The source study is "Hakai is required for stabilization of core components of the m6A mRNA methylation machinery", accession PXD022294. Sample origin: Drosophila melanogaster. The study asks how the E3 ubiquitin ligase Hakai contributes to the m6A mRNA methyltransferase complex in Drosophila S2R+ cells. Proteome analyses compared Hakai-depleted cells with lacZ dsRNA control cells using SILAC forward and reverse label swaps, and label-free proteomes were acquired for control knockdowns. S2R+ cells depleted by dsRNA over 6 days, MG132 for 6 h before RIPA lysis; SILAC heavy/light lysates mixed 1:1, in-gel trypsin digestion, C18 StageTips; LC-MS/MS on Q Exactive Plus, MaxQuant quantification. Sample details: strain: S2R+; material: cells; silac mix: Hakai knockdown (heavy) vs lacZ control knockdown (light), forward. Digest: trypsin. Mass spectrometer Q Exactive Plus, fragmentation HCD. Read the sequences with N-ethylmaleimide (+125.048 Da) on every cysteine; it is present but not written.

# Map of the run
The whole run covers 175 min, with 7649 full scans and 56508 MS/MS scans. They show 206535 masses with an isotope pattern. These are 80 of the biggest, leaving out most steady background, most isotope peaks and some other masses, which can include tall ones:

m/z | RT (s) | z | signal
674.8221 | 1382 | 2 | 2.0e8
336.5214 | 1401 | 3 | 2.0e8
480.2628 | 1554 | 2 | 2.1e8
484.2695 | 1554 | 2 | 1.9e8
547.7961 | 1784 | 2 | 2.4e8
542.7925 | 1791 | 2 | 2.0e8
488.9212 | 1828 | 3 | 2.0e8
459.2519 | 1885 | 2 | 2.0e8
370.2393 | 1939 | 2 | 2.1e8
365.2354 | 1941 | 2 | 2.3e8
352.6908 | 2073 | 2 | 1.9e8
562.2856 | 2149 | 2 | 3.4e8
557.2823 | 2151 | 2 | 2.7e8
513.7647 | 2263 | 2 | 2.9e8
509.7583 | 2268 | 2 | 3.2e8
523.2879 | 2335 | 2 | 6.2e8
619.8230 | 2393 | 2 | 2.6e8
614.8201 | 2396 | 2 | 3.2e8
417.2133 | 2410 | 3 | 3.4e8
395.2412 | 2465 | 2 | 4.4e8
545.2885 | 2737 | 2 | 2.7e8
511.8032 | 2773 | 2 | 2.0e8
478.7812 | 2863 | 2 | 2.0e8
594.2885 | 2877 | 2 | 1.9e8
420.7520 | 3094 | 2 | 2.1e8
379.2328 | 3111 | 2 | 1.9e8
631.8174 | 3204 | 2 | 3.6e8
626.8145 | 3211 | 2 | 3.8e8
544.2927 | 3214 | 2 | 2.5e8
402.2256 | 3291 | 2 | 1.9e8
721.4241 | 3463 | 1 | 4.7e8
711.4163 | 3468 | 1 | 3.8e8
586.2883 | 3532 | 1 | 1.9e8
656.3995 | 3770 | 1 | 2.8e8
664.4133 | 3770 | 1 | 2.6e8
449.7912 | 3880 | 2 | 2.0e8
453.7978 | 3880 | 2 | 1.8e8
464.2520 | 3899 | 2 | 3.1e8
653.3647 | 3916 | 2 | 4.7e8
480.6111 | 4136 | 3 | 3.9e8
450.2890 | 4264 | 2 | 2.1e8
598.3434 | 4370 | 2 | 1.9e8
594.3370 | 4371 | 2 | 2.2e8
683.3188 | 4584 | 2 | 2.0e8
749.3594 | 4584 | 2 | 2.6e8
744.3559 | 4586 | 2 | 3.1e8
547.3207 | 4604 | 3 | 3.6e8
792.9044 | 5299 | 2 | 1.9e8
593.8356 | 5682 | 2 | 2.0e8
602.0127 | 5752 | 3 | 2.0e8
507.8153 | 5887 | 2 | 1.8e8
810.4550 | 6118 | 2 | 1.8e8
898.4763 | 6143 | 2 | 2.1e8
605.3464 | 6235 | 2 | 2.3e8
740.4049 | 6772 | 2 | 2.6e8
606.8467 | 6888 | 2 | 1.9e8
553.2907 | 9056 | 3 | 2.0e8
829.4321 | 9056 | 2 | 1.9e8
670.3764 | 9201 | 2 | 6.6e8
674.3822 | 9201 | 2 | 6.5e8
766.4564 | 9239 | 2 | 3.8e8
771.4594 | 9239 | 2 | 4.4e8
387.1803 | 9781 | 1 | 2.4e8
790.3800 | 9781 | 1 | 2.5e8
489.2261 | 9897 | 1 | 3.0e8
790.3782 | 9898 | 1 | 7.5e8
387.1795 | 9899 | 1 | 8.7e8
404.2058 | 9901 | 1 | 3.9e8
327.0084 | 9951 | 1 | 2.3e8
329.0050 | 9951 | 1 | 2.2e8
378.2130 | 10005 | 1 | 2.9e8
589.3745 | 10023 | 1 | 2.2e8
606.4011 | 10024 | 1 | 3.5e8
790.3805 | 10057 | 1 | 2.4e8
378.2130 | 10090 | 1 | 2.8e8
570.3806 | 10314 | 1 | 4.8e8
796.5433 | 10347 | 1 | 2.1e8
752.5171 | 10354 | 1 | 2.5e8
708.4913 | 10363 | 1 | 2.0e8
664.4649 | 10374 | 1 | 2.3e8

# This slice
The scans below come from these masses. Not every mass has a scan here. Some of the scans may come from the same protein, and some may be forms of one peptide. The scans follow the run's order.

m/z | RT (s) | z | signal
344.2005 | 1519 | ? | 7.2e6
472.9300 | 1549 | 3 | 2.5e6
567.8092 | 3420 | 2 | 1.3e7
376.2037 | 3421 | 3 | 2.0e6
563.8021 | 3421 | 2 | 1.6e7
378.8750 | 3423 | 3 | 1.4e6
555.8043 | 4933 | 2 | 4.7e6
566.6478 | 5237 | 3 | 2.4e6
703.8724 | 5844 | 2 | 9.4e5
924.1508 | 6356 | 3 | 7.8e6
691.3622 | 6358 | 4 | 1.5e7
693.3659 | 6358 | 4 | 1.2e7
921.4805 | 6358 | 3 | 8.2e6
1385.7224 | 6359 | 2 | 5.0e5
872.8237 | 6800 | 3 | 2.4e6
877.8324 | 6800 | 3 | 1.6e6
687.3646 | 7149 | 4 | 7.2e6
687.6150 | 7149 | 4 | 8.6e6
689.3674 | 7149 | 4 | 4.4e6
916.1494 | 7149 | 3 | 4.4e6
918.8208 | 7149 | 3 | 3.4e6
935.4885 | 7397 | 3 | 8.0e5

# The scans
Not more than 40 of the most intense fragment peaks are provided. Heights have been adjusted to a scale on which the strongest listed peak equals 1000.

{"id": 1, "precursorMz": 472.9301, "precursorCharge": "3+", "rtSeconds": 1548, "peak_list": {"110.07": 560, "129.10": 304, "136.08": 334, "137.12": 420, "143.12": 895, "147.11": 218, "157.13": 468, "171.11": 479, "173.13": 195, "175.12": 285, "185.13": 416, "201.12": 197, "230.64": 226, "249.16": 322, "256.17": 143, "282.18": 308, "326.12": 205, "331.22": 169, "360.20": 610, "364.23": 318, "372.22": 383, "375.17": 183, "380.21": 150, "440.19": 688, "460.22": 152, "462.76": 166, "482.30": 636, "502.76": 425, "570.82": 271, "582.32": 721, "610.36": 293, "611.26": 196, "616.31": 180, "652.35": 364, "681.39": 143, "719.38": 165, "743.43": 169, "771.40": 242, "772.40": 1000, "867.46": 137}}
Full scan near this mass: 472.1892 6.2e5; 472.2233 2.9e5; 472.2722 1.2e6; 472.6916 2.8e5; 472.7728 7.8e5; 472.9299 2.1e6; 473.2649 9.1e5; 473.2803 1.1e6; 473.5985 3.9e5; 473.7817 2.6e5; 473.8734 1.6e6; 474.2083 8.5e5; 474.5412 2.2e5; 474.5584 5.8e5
Explained peaks: none
Putative IDs: not identified

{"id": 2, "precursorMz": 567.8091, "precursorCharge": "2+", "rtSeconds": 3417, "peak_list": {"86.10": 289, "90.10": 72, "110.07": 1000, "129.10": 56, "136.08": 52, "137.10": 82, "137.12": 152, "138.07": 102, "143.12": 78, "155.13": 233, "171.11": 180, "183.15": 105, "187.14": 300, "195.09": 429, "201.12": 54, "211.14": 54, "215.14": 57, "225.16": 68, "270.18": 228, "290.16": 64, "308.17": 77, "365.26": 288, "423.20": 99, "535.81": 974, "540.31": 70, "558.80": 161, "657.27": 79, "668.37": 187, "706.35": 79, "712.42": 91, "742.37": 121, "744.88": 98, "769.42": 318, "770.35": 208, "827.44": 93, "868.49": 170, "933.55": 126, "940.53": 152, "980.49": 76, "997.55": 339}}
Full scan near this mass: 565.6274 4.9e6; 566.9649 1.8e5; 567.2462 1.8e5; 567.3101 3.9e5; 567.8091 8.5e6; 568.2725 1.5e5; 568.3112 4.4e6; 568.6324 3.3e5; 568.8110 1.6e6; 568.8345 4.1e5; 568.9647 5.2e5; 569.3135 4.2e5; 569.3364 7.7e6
Explained peaks: 155.13 (y1), 365.26 (y3), 712.42 (y6), 827.44 (y7), 940.53 (y8), 997.55 (y9), 195.09 (b2), 308.17 (b3), 423.20 (b4), 657.27 (b6), 770.35 (b7), 980.49 (b9), 137.12 (y1-H2O), 933.55 (y9-CH4SO), 290.16 (b3-H2O), 706.35 (b7-CH4SO), 535.81 (prec-CH4SO²⁺), 558.80 (prec-H2O²⁺), 143.12 (int(GL-CO)), 171.11 (int(GL)), 183.15 (int(LP-CO)), 211.14 (int(LP)), 86.10 (imm L/I), 110.07 (imm H)
Putative IDs:
  HGLDSM(ox)LPIK(+8) (prob. 0.99)

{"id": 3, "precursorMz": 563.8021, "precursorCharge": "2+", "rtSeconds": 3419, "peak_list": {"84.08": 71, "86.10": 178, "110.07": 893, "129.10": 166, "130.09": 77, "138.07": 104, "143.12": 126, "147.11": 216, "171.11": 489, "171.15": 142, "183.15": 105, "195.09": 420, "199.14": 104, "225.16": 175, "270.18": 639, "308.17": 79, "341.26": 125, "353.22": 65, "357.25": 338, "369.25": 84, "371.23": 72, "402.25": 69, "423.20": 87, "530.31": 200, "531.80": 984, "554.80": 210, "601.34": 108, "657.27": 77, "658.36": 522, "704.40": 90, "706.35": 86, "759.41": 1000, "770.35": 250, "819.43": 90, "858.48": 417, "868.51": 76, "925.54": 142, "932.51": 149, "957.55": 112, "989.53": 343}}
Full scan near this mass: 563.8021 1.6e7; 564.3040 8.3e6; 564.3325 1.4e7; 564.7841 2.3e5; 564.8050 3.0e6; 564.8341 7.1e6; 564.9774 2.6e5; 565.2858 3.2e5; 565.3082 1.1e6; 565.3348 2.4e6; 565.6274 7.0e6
Compared with scan 2, this peptide measures about 8.01 Da lighter. The peaks in common include scan 2's b2, b3, b4, b6 and b7. Moved by the same mass: scan 2's y1 to 147.11, y3 to 357.25, y6 to 704.40, y7 to 819.43, y8 to 932.51.
Explained peaks: 147.11 (y1), 357.25 (y3), 704.40 (y6), 819.43 (y7), 932.51 (y8), 989.53 (y9), 195.09 (b2), 308.17 (b3), 423.20 (b4), 657.27 (b6), 770.35 (b7), 129.10 (y1-H2O), 130.09 (y1-NH3), 868.51 (y8-CH4SO), 925.54 (y9-CH4SO), 706.35 (b7-CH4SO), 531.80 (prec-CH4SO²⁺), 554.80 (prec-H2O²⁺), 84.08 (imm K-NH3), 86.10 (imm L/I), 110.07 (imm H)
Putative IDs:
  HGLDSM(ox)LPIK (prob. 0.99)
Likely interfering peptide: VAVVTGAGAGLGR, charge 2, m/z 564.33; its peaks: 171.11 (b2), 270.18 (b3), 369.25 (b4), 402.25 (y4), 530.31 (y6), 601.34 (y7), 658.36 (y8), 759.41 (y9), 858.48 (y10), 957.55 (y11)

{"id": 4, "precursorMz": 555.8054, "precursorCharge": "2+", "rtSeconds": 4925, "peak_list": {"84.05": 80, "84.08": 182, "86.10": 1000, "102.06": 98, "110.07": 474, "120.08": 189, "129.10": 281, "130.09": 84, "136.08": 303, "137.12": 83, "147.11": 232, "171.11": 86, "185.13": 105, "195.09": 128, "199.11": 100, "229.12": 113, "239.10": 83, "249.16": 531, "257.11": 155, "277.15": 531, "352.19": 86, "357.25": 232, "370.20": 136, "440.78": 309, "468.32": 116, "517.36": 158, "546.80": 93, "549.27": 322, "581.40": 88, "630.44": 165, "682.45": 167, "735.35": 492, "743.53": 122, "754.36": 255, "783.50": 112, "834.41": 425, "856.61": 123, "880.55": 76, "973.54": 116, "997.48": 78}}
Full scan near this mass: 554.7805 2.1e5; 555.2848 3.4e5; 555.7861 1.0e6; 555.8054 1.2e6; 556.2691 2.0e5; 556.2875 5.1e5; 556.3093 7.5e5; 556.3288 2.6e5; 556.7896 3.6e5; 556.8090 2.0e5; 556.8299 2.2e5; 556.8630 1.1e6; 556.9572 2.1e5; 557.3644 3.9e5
Against scan 3, this peptide measures about 15.99 Da lighter. Recurring here: that scan's b2, y1 and y3. Moved by the same mass: that scan's b7 to 754.36, y9 to 973.54.
Explained peaks: 147.11 (y1), 357.25 (y3), 973.54 (y9), 195.09 (b2), 754.36 (b7), 129.10 (y1-H2O), 130.09 (y1-NH3), 546.80 (prec-H2O²⁺), 84.08 (imm K-NH3), 86.10 (imm L/I), 110.07 (imm H)
Putative IDs:
  HGLDSMLPIK (prob. 0.90)

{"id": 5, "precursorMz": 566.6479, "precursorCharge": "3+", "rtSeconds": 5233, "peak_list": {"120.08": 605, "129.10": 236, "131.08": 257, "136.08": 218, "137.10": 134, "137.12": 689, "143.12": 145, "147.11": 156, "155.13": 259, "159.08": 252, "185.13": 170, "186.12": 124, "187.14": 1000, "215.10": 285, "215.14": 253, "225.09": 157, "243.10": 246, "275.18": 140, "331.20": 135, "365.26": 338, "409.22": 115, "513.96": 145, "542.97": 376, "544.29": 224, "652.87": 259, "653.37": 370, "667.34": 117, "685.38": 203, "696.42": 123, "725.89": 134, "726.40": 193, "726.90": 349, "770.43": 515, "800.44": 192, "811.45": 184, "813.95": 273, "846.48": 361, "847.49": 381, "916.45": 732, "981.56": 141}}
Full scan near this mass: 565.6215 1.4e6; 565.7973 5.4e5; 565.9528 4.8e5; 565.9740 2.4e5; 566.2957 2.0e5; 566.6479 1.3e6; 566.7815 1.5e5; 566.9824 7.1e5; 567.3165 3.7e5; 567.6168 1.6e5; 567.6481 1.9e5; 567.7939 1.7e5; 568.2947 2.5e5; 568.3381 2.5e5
Explained peaks: 155.13 (y1), 365.26 (y3), 696.42 (y6), 811.45 (y7), 981.56 (y9), 685.38 (y12²⁺), 770.43 (y14²⁺), 513.96 (y14³⁺), 813.95 (y15²⁺), 542.97 (y15³⁺), 159.08 (b2), 667.34 (b13²⁺), 137.12 (y1-H2O), 131.08 (a2), 331.20 (int(K(+8)HG))
Putative IDs:
  ASGLDK(+8)HGLDSMLPIK(+8) (prob. 0.99)

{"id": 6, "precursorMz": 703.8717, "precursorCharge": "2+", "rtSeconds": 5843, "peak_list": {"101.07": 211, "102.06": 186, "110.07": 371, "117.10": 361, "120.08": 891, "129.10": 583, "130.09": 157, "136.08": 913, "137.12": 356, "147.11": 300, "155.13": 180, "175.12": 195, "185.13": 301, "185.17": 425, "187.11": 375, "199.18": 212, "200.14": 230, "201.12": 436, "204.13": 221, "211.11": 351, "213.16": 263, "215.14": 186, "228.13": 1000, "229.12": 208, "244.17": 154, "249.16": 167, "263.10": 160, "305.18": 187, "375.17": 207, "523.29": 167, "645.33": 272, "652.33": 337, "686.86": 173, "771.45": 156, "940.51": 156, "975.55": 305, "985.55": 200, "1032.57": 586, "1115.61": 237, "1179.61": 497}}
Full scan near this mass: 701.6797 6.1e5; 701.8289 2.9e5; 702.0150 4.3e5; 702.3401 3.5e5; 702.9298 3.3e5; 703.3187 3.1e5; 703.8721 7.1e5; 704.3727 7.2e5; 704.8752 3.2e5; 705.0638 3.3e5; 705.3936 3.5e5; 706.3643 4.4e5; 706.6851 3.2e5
Explained peaks: 147.11 (y1), 204.13 (y2), 305.18 (y3), 523.29 (y5), 652.33 (y6), 975.55 (y9), 1032.57 (y10), 1179.61 (y11), 228.13 (b2), 375.17 (b3), 129.10 (y1-H2O), 130.09 (y1-NH3), 187.11 (y2-NH3), 1115.61 (y11-CH4SO), 645.33 (y12-H2O²⁺), 211.11 (b2-NH3), 200.14 (a2), 101.07 (imm Q), 102.06 (imm E), 120.08 (imm F)
Putative IDs:
  VQM(ox)GPLIEFATGK (prob. 0.99)

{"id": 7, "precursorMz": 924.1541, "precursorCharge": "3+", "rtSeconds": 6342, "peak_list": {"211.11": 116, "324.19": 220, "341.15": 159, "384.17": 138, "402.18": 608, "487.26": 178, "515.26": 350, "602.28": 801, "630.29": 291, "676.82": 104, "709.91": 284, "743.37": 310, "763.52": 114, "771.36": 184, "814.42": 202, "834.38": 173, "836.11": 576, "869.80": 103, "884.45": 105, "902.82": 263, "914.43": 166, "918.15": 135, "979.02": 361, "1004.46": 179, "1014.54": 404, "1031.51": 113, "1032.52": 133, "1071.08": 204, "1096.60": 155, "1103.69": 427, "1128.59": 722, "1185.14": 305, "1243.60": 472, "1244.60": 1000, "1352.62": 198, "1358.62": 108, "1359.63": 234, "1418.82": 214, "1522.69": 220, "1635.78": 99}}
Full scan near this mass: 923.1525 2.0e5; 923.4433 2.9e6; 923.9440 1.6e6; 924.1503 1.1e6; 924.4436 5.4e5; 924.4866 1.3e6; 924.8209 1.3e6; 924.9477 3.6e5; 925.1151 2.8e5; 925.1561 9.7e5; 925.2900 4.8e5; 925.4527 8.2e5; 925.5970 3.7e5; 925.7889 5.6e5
Explained peaks: 763.52 (y7), 1103.69 (y11), 1418.82 (y14), 709.91 (y14²⁺), 979.02 (y20²⁺), 1014.54 (y21²⁺), 1071.08 (y22²⁺), 1128.59 (y23²⁺), 1185.14 (y24²⁺), 836.11 (y25³⁺), 869.80 (y26³⁺), 402.18 (b3), 515.26 (b4), 630.29 (b5), 743.37 (b6), 814.42 (b7), 1352.62 (b13), 676.82 (b13²⁺), 834.38 (b16²⁺), 1004.46 (b20²⁺), 1096.60 (y23-CH4SO²⁺), 384.17 (b3-H2O), 902.82 (prec-CH4SO³⁺), 918.15 (prec-H2O³⁺)
Putative IDs:
  YTHIDIAGSAGEHPAM(ox)PTAAPLVSLVK(+8) (prob. 0.90)

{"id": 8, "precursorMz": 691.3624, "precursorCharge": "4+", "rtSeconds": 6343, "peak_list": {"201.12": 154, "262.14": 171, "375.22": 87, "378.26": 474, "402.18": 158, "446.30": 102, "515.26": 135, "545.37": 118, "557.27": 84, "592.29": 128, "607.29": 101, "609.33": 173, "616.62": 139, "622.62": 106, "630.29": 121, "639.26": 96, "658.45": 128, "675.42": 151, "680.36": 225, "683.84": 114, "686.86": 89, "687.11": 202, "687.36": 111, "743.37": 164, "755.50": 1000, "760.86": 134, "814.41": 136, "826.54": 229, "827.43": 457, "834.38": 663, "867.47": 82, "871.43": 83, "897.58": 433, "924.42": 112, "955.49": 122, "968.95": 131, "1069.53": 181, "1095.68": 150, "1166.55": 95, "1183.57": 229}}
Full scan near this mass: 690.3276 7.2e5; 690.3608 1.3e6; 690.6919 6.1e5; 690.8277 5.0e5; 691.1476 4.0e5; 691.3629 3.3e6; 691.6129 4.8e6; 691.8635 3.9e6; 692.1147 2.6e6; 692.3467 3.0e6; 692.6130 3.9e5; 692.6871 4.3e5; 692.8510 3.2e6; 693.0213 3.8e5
Compared with scan 7, the neutral mass is about 8.02 Da lighter. The peaks in common include scan 7's b3, b4, b5, b6, b7 and b16²⁺. Moved by the same mass: scan 7's y7 to 755.50, y11 to 1095.68.
Explained peaks: 446.30 (y4), 545.37 (y5), 658.45 (y6), 755.50 (y7), 378.26 (y7²⁺), 826.54 (y8), 897.58 (y9), 1095.68 (y11), 867.47 (y17²⁺), 402.18 (b3), 515.26 (b4), 630.29 (b5), 743.37 (b6), 814.41 (b7), 871.43 (b8), 760.86 (b15²⁺), 834.38 (b16²⁺), 622.62 (b18³⁺), 968.95 (b19²⁺), 924.42 (b18-H2O²⁺), 686.86 (prec-H2O⁴⁺), 687.11 (prec-NH3⁴⁺), 201.12 (int(SL)), 687.36 (prec-NH3⁴⁺+i)
Putative IDs:
  YTHIDIAGSAGEHPAM(ox)PTAAPLVSLVK (prob. 0.99)

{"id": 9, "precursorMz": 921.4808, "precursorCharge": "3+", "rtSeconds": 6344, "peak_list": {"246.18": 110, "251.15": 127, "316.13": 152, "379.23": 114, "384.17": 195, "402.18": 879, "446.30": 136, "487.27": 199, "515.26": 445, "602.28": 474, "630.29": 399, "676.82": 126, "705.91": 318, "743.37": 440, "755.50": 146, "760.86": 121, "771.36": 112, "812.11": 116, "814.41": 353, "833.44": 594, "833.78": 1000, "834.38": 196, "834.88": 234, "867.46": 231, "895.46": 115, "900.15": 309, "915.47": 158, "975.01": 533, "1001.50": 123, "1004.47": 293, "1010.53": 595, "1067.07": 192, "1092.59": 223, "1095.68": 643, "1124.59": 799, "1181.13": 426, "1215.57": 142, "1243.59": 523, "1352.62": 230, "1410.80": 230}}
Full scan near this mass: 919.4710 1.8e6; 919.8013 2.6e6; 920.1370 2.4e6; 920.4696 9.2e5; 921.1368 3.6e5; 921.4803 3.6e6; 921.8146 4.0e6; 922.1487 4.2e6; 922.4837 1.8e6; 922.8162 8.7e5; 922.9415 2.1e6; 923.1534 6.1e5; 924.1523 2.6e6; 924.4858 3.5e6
Same neutral mass as scan 8, in a different charge state and at about the same time. Recurring here: scan 8's b6, b7, b15²⁺, b16²⁺, y4, y7, y11 and y17²⁺.
Explained peaks: 246.18 (y2), 446.30 (y4), 755.50 (y7), 1095.68 (y11), 1410.80 (y14), 705.91 (y14²⁺), 867.46 (y17²⁺), 975.01 (y20²⁺), 1010.53 (y21²⁺), 1067.07 (y22²⁺), 1124.59 (y23²⁺), 1181.13 (y24²⁺), 833.44 (y25³⁺), 402.18 (b3), 515.26 (b4), 630.29 (b5), 743.37 (b6), 814.41 (b7), 1215.57 (b12), 1352.62 (b13), 676.82 (b13²⁺), 760.86 (b15²⁺), 834.38 (b16²⁺), 1004.47 (b20²⁺), 1092.59 (y23-CH4SO²⁺), 384.17 (b3-H2O), 487.27 (a4), 900.15 (prec-CH4SO³⁺), 915.47 (prec-H2O³⁺), 251.15 (int(HI)), 316.13 (int(PAM(ox))), 833.78 (y25³⁺+i), 834.88 (b16²⁺+i)
Putative IDs:
  YTHIDIAGSAGEHPAM(ox)PTAAPLVSLVK (prob. 0.99)

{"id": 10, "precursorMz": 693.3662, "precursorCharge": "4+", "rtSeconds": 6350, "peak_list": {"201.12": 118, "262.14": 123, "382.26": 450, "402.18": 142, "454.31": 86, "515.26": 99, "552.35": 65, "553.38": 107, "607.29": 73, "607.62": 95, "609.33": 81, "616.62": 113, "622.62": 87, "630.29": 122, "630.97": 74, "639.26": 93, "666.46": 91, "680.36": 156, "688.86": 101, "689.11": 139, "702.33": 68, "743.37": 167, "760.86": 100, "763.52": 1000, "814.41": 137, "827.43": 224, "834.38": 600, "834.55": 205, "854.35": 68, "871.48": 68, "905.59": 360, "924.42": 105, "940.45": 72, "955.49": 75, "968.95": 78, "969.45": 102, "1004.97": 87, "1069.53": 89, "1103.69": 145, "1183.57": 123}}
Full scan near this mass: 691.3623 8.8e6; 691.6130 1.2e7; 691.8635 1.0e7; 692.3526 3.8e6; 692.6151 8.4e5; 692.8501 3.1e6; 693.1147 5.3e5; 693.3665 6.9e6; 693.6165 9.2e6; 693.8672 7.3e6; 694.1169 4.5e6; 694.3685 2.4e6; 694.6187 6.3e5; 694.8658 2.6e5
Same neutral mass as scan 7, at another charge and at about the same time. Recurring here: scan 7's b3, b4, b5, b6, b7, b16²⁺, y7 and y11.
Explained peaks: 454.31 (y4), 553.38 (y5), 666.46 (y6), 763.52 (y7), 382.26 (y7²⁺), 834.55 (y8), 905.59 (y9), 1103.69 (y11), 552.35 (y11²⁺), 871.48 (y17²⁺), 402.18 (b3), 515.26 (b4), 630.29 (b5), 743.37 (b6), 814.41 (b7), 760.86 (b15²⁺), 834.38 (b16²⁺), 622.62 (b18³⁺), 968.95 (b19²⁺), 702.33 (b21³⁺), 940.45 (b9-H2O), 924.42 (b18-H2O²⁺), 688.86 (prec-H2O⁴⁺), 689.11 (prec-NH3⁴⁺), 201.12 (int(SL)), 969.45 (b19²⁺+i)
Putative IDs:
  YTHIDIAGSAGEHPAM(ox)PTAAPLVSLVK(+8) (prob. 0.99)

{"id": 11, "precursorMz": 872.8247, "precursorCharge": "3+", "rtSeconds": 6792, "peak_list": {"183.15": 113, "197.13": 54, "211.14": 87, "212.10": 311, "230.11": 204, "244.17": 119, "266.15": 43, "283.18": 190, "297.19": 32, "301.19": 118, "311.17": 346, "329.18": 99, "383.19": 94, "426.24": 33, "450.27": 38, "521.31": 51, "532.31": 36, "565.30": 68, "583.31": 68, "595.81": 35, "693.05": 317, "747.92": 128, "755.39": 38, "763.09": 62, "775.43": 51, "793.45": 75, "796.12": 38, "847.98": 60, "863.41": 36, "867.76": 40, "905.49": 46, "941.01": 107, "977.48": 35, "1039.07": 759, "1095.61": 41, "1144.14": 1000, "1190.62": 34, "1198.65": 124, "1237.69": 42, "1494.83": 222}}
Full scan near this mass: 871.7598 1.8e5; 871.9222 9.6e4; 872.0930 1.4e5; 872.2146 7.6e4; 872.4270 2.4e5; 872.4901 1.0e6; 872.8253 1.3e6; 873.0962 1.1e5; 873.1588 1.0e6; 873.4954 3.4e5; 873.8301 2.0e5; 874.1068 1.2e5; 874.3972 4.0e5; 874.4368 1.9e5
Explained peaks: 532.31 (y5), 1198.65 (y12), 1494.83 (y15), 747.92 (y15²⁺), 847.98 (y17²⁺), 905.49 (y18²⁺), 941.01 (y19²⁺), 1039.07 (y21²⁺), 1095.61 (y22²⁺), 1144.14 (y23²⁺), 796.12 (y24³⁺), 230.11 (b3), 329.18 (b4), 426.24 (b5), 212.10 (b3-H2O), 311.17 (b4-H2O), 521.31 (b6-H2O), 301.19 (a4), 183.15 (int(PI-CO)), 197.13 (int(VP)), 211.14 (int(PI)), 297.19 (int(PAK)), 383.19 (int(PVAD)), 583.31 (int(PVADSI))
Putative IDs:
  AASVPIPVADSIPAKPQAAEAVANISK with an M+1 precursor (prob. 0.90)

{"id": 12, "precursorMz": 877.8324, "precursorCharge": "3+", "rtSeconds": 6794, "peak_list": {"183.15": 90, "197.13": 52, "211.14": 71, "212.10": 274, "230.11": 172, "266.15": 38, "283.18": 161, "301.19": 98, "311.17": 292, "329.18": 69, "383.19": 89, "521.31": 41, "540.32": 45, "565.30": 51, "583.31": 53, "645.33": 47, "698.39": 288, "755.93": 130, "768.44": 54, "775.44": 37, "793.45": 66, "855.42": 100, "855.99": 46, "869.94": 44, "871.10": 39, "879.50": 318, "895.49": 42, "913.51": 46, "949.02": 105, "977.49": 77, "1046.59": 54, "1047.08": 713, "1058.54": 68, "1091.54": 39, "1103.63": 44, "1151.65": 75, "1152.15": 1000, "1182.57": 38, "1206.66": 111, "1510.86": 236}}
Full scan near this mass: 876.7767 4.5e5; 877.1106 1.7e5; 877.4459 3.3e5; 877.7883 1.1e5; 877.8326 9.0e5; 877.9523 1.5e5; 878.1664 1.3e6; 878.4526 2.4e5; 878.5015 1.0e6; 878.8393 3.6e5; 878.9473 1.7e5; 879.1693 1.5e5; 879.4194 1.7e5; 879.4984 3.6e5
Explained peaks: 540.32 (y5), 1206.66 (y12), 1510.86 (y15), 755.93 (y15²⁺), 855.99 (y17²⁺), 913.51 (y18²⁺), 949.02 (y19²⁺), 1047.08 (y21²⁺), 1103.63 (y22²⁺), 1152.15 (y23²⁺), 230.11 (b3), 329.18 (b4), 1046.59 (b22²⁺), 212.10 (b3-H2O), 311.17 (b4-H2O), 521.31 (b6-H2O), 301.19 (a4), 183.15 (int(PI-CO)), 197.13 (int(VP)), 211.14 (int(PI)), 383.19 (int(PVAD)), 583.31 (int(PVADSI))
Putative IDs:
  AASVPIPVADSIPAK(+8)PQAAEAVANISK(+8) (prob. 0.90)

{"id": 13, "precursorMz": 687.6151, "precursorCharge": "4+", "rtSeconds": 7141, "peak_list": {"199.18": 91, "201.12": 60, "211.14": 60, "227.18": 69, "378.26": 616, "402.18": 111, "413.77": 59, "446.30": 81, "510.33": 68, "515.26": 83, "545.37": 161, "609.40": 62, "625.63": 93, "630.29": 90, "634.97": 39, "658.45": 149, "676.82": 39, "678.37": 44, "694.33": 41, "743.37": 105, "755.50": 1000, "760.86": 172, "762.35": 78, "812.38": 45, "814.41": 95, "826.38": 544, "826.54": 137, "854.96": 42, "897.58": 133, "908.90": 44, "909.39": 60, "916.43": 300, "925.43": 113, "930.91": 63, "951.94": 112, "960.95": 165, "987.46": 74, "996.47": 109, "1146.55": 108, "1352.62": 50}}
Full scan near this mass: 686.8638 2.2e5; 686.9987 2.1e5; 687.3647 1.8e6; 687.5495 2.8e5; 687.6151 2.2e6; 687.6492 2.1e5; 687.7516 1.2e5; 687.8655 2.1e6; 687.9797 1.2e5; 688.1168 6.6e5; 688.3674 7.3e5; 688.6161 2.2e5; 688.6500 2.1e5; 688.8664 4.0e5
Explained peaks: 446.30 (y4), 545.37 (y5), 658.45 (y6), 755.50 (y7), 378.26 (y7²⁺), 826.54 (y8), 413.77 (y8²⁺), 897.58 (y9), 402.18 (b3), 515.26 (b4), 630.29 (b5), 743.37 (b6), 814.41 (b7), 1352.62 (b13), 676.82 (b13²⁺), 760.86 (b15²⁺), 826.38 (b16²⁺), 925.43 (b18²⁺), 960.95 (b19²⁺), 996.47 (b20²⁺), 916.43 (b18-H2O²⁺), 951.94 (b19-H2O²⁺), 987.46 (b20-H2O²⁺), 201.12 (int(SL)), 211.14 (int(PL)), 510.33 (int(PLVSL)), 609.40 (int(PLVSLV))
Putative IDs:
  YTHIDIAGSAGEHPAMPTAAPLVSLVK with an M+1 precursor (prob. 0.99)

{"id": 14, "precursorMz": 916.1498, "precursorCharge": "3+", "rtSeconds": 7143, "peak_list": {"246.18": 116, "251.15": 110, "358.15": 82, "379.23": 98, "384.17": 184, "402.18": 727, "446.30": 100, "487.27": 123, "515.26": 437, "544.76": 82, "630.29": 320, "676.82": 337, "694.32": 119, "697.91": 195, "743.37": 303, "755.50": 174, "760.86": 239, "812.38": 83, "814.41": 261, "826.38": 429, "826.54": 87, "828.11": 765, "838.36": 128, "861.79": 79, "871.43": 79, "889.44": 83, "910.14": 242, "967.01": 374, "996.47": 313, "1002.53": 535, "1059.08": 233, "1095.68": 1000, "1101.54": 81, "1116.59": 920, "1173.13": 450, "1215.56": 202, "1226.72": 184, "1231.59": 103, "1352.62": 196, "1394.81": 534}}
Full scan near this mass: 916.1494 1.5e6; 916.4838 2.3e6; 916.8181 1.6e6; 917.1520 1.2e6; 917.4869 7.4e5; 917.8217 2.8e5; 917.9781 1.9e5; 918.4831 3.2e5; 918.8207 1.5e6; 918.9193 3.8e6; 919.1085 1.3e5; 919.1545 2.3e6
Against scan 8, this peptide measures about 15.99 Da lighter. Recurring here: scan 8's b6, b7, b8, b15²⁺, y4, y7, y8 and y11. Shifted by that mass, divided by the ion's charge: that scan's b16²⁺ to 826.38.
Explained peaks: 246.18 (y2), 446.30 (y4), 755.50 (y7), 826.54 (y8), 1095.68 (y11), 1226.72 (y12), 1394.81 (y14), 697.91 (y14²⁺), 967.01 (y20²⁺), 1002.53 (y21²⁺), 1059.08 (y22²⁺), 1116.59 (y23²⁺), 1173.13 (y24²⁺), 828.11 (y25³⁺), 861.79 (y26³⁺), 402.18 (b3), 515.26 (b4), 630.29 (b5), 743.37 (b6), 814.41 (b7), 871.43 (b8), 1215.56 (b12), 1352.62 (b13), 676.82 (b13²⁺), 760.86 (b15²⁺), 826.38 (b16²⁺), 996.47 (b20²⁺), 1101.54 (b22²⁺), 384.17 (b3-H2O), 487.27 (a4), 910.14 (prec-H2O³⁺), 251.15 (int(HI))
Putative IDs:
  YTHIDIAGSAGEHPAMPTAAPLVSLVK (prob. 0.99)

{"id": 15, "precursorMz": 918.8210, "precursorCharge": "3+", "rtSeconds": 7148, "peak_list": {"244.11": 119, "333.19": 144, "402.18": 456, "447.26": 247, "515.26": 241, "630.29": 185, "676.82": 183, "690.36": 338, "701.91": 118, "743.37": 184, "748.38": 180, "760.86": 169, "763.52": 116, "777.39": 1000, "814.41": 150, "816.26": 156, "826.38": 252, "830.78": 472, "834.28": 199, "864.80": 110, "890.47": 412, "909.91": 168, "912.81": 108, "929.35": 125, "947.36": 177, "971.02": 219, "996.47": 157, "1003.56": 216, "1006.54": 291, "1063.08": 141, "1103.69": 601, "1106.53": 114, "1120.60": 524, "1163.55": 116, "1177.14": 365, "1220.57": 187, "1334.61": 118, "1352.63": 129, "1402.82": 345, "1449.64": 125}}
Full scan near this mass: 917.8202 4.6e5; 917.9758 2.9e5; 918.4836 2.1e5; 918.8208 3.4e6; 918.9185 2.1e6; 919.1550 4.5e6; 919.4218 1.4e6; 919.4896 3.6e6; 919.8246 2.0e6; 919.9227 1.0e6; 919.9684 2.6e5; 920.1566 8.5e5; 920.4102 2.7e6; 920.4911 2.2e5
Compared with scan 14, this peptide measures about 8.01 Da heavier. Shared peaks include scan 14's b5, b6, b7, b13, b13²⁺, b15²⁺, b16²⁺ and b20²⁺. Shifted by that mass, divided by the ion's charge: scan 14's y7 to 763.52, y11 to 1103.69, y14 to 1402.82, y14²⁺ to 701.91, y20²⁺ to 971.02.
Explained peaks: 763.52 (y7), 1103.69 (y11), 1402.82 (y14), 701.91 (y14²⁺), 971.02 (y20²⁺), 1006.54 (y21²⁺), 1063.08 (y22²⁺), 1120.60 (y23²⁺), 1177.14 (y24²⁺), 830.78 (y25³⁺), 402.18 (b3), 515.26 (b4), 630.29 (b5), 743.37 (b6), 814.41 (b7), 1352.63 (b13), 676.82 (b13²⁺), 760.86 (b15²⁺), 826.38 (b16²⁺), 996.47 (b20²⁺), 890.47 (y18-NH3²⁺), 1334.61 (b13-H2O), 912.81 (prec-H2O³⁺)
Putative IDs:
  YTHIDIAGSAGEHPAMPTAAPLVSLVK(+8) (prob. 0.90)

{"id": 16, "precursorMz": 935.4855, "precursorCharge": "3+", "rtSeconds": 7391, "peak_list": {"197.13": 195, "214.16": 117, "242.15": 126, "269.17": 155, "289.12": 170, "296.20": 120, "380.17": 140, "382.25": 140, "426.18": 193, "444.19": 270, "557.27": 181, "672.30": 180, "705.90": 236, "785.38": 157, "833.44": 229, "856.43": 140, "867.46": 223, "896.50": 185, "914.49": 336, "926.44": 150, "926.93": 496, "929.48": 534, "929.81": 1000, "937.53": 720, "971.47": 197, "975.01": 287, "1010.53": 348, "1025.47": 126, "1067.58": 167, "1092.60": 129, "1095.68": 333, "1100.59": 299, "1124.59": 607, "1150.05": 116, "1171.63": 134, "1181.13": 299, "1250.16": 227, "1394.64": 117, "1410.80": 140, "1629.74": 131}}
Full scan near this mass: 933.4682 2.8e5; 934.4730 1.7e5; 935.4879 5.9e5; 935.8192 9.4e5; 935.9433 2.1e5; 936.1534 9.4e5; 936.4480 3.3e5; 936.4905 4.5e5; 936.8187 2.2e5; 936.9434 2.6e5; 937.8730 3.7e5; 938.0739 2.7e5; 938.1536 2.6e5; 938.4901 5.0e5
Explained peaks: 1095.68 (y11), 1410.80 (y14), 705.90 (y14²⁺), 867.46 (y17²⁺), 975.01 (y20²⁺), 1010.53 (y21²⁺), 1124.59 (y23²⁺), 1181.13 (y24²⁺), 833.44 (y25³⁺), 444.19 (b3), 557.27 (b4), 672.30 (b5), 785.38 (b6), 856.43 (b7), 1394.64 (b13), 1025.47 (b20²⁺), 289.12 (b2-H2O), 426.18 (b3-H2O), 929.48 (prec-H2O³⁺), 929.81 (prec-NH3³⁺), 242.15 (int(IAG))
Putative IDs:
  (ac)-YTHIDIAGSAGEHPAM(ox)PTAAPLVSLVK (prob. 0.35)

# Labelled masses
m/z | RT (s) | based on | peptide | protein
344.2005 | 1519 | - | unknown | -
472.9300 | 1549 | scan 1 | unknown | -
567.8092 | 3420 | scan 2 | HGLDSM(ox)LPIK(+8) | Dip-B
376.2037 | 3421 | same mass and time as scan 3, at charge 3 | HGLDSM(ox)LPIK | Dip-B
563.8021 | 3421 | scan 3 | HGLDSM(ox)LPIK | Dip-B
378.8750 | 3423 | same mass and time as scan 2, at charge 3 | HGLDSM(ox)LPIK(+8) | Dip-B
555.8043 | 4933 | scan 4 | HGLDSMLPIK | Dip-B
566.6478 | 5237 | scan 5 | ASGLDK(+8)HGLDSMLPIK(+8) | Dip-B
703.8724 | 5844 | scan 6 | VQM(ox)GPLIEFATGK | Diap2
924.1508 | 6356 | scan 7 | YTHIDIAGSAGEHPAM(ox)PTAAPLVSLVK(+8) | Dip-B
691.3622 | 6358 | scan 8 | YTHIDIAGSAGEHPAM(ox)PTAAPLVSLVK | Dip-B
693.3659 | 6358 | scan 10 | YTHIDIAGSAGEHPAM(ox)PTAAPLVSLVK(+8) | Dip-B
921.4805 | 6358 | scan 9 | YTHIDIAGSAGEHPAM(ox)PTAAPLVSLVK | Dip-B
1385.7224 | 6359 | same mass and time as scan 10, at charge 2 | YTHIDIAGSAGEHPAM(ox)PTAAPLVSLVK(+8) | Dip-B
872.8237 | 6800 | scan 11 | AASVPIPVADSIPAKPQAAEAVANISK with an M+1 precursor | Diap2
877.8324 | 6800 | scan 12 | AASVPIPVADSIPAK(+8)PQAAEAVANISK(+8) | Diap2
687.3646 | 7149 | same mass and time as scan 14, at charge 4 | YTHIDIAGSAGEHPAMPTAAPLVSLVK | Dip-B
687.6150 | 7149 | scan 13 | YTHIDIAGSAGEHPAMPTAAPLVSLVK with an M+1 precursor | Dip-B
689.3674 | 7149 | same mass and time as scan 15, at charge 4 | YTHIDIAGSAGEHPAMPTAAPLVSLVK(+8) | Dip-B
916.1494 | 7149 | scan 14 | YTHIDIAGSAGEHPAMPTAAPLVSLVK | Dip-B
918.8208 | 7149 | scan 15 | YTHIDIAGSAGEHPAMPTAAPLVSLVK(+8) | Dip-B
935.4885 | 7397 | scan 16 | (ac)-YTHIDIAGSAGEHPAM(ox)PTAAPLVSLVK (only a guess) | Dip-B, if the peptide is right

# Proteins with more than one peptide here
- Scans 2, 3, 4, 5, 7, 8, 9, 10, 13, 14 and 15: 3 peptides of Dipeptidase B, isoform A (Dip-B, Q9VFQ9). These scans cover residues 461-503 of its 508 residues. Scan 16 may belong here too.
- Scans 6, 11 and 12: 2 peptides of Death-associated inhibitor of apoptosis 2 (Diap2, Q24307). These scans cover residues 179-191 and 393-419 of its 498 residues.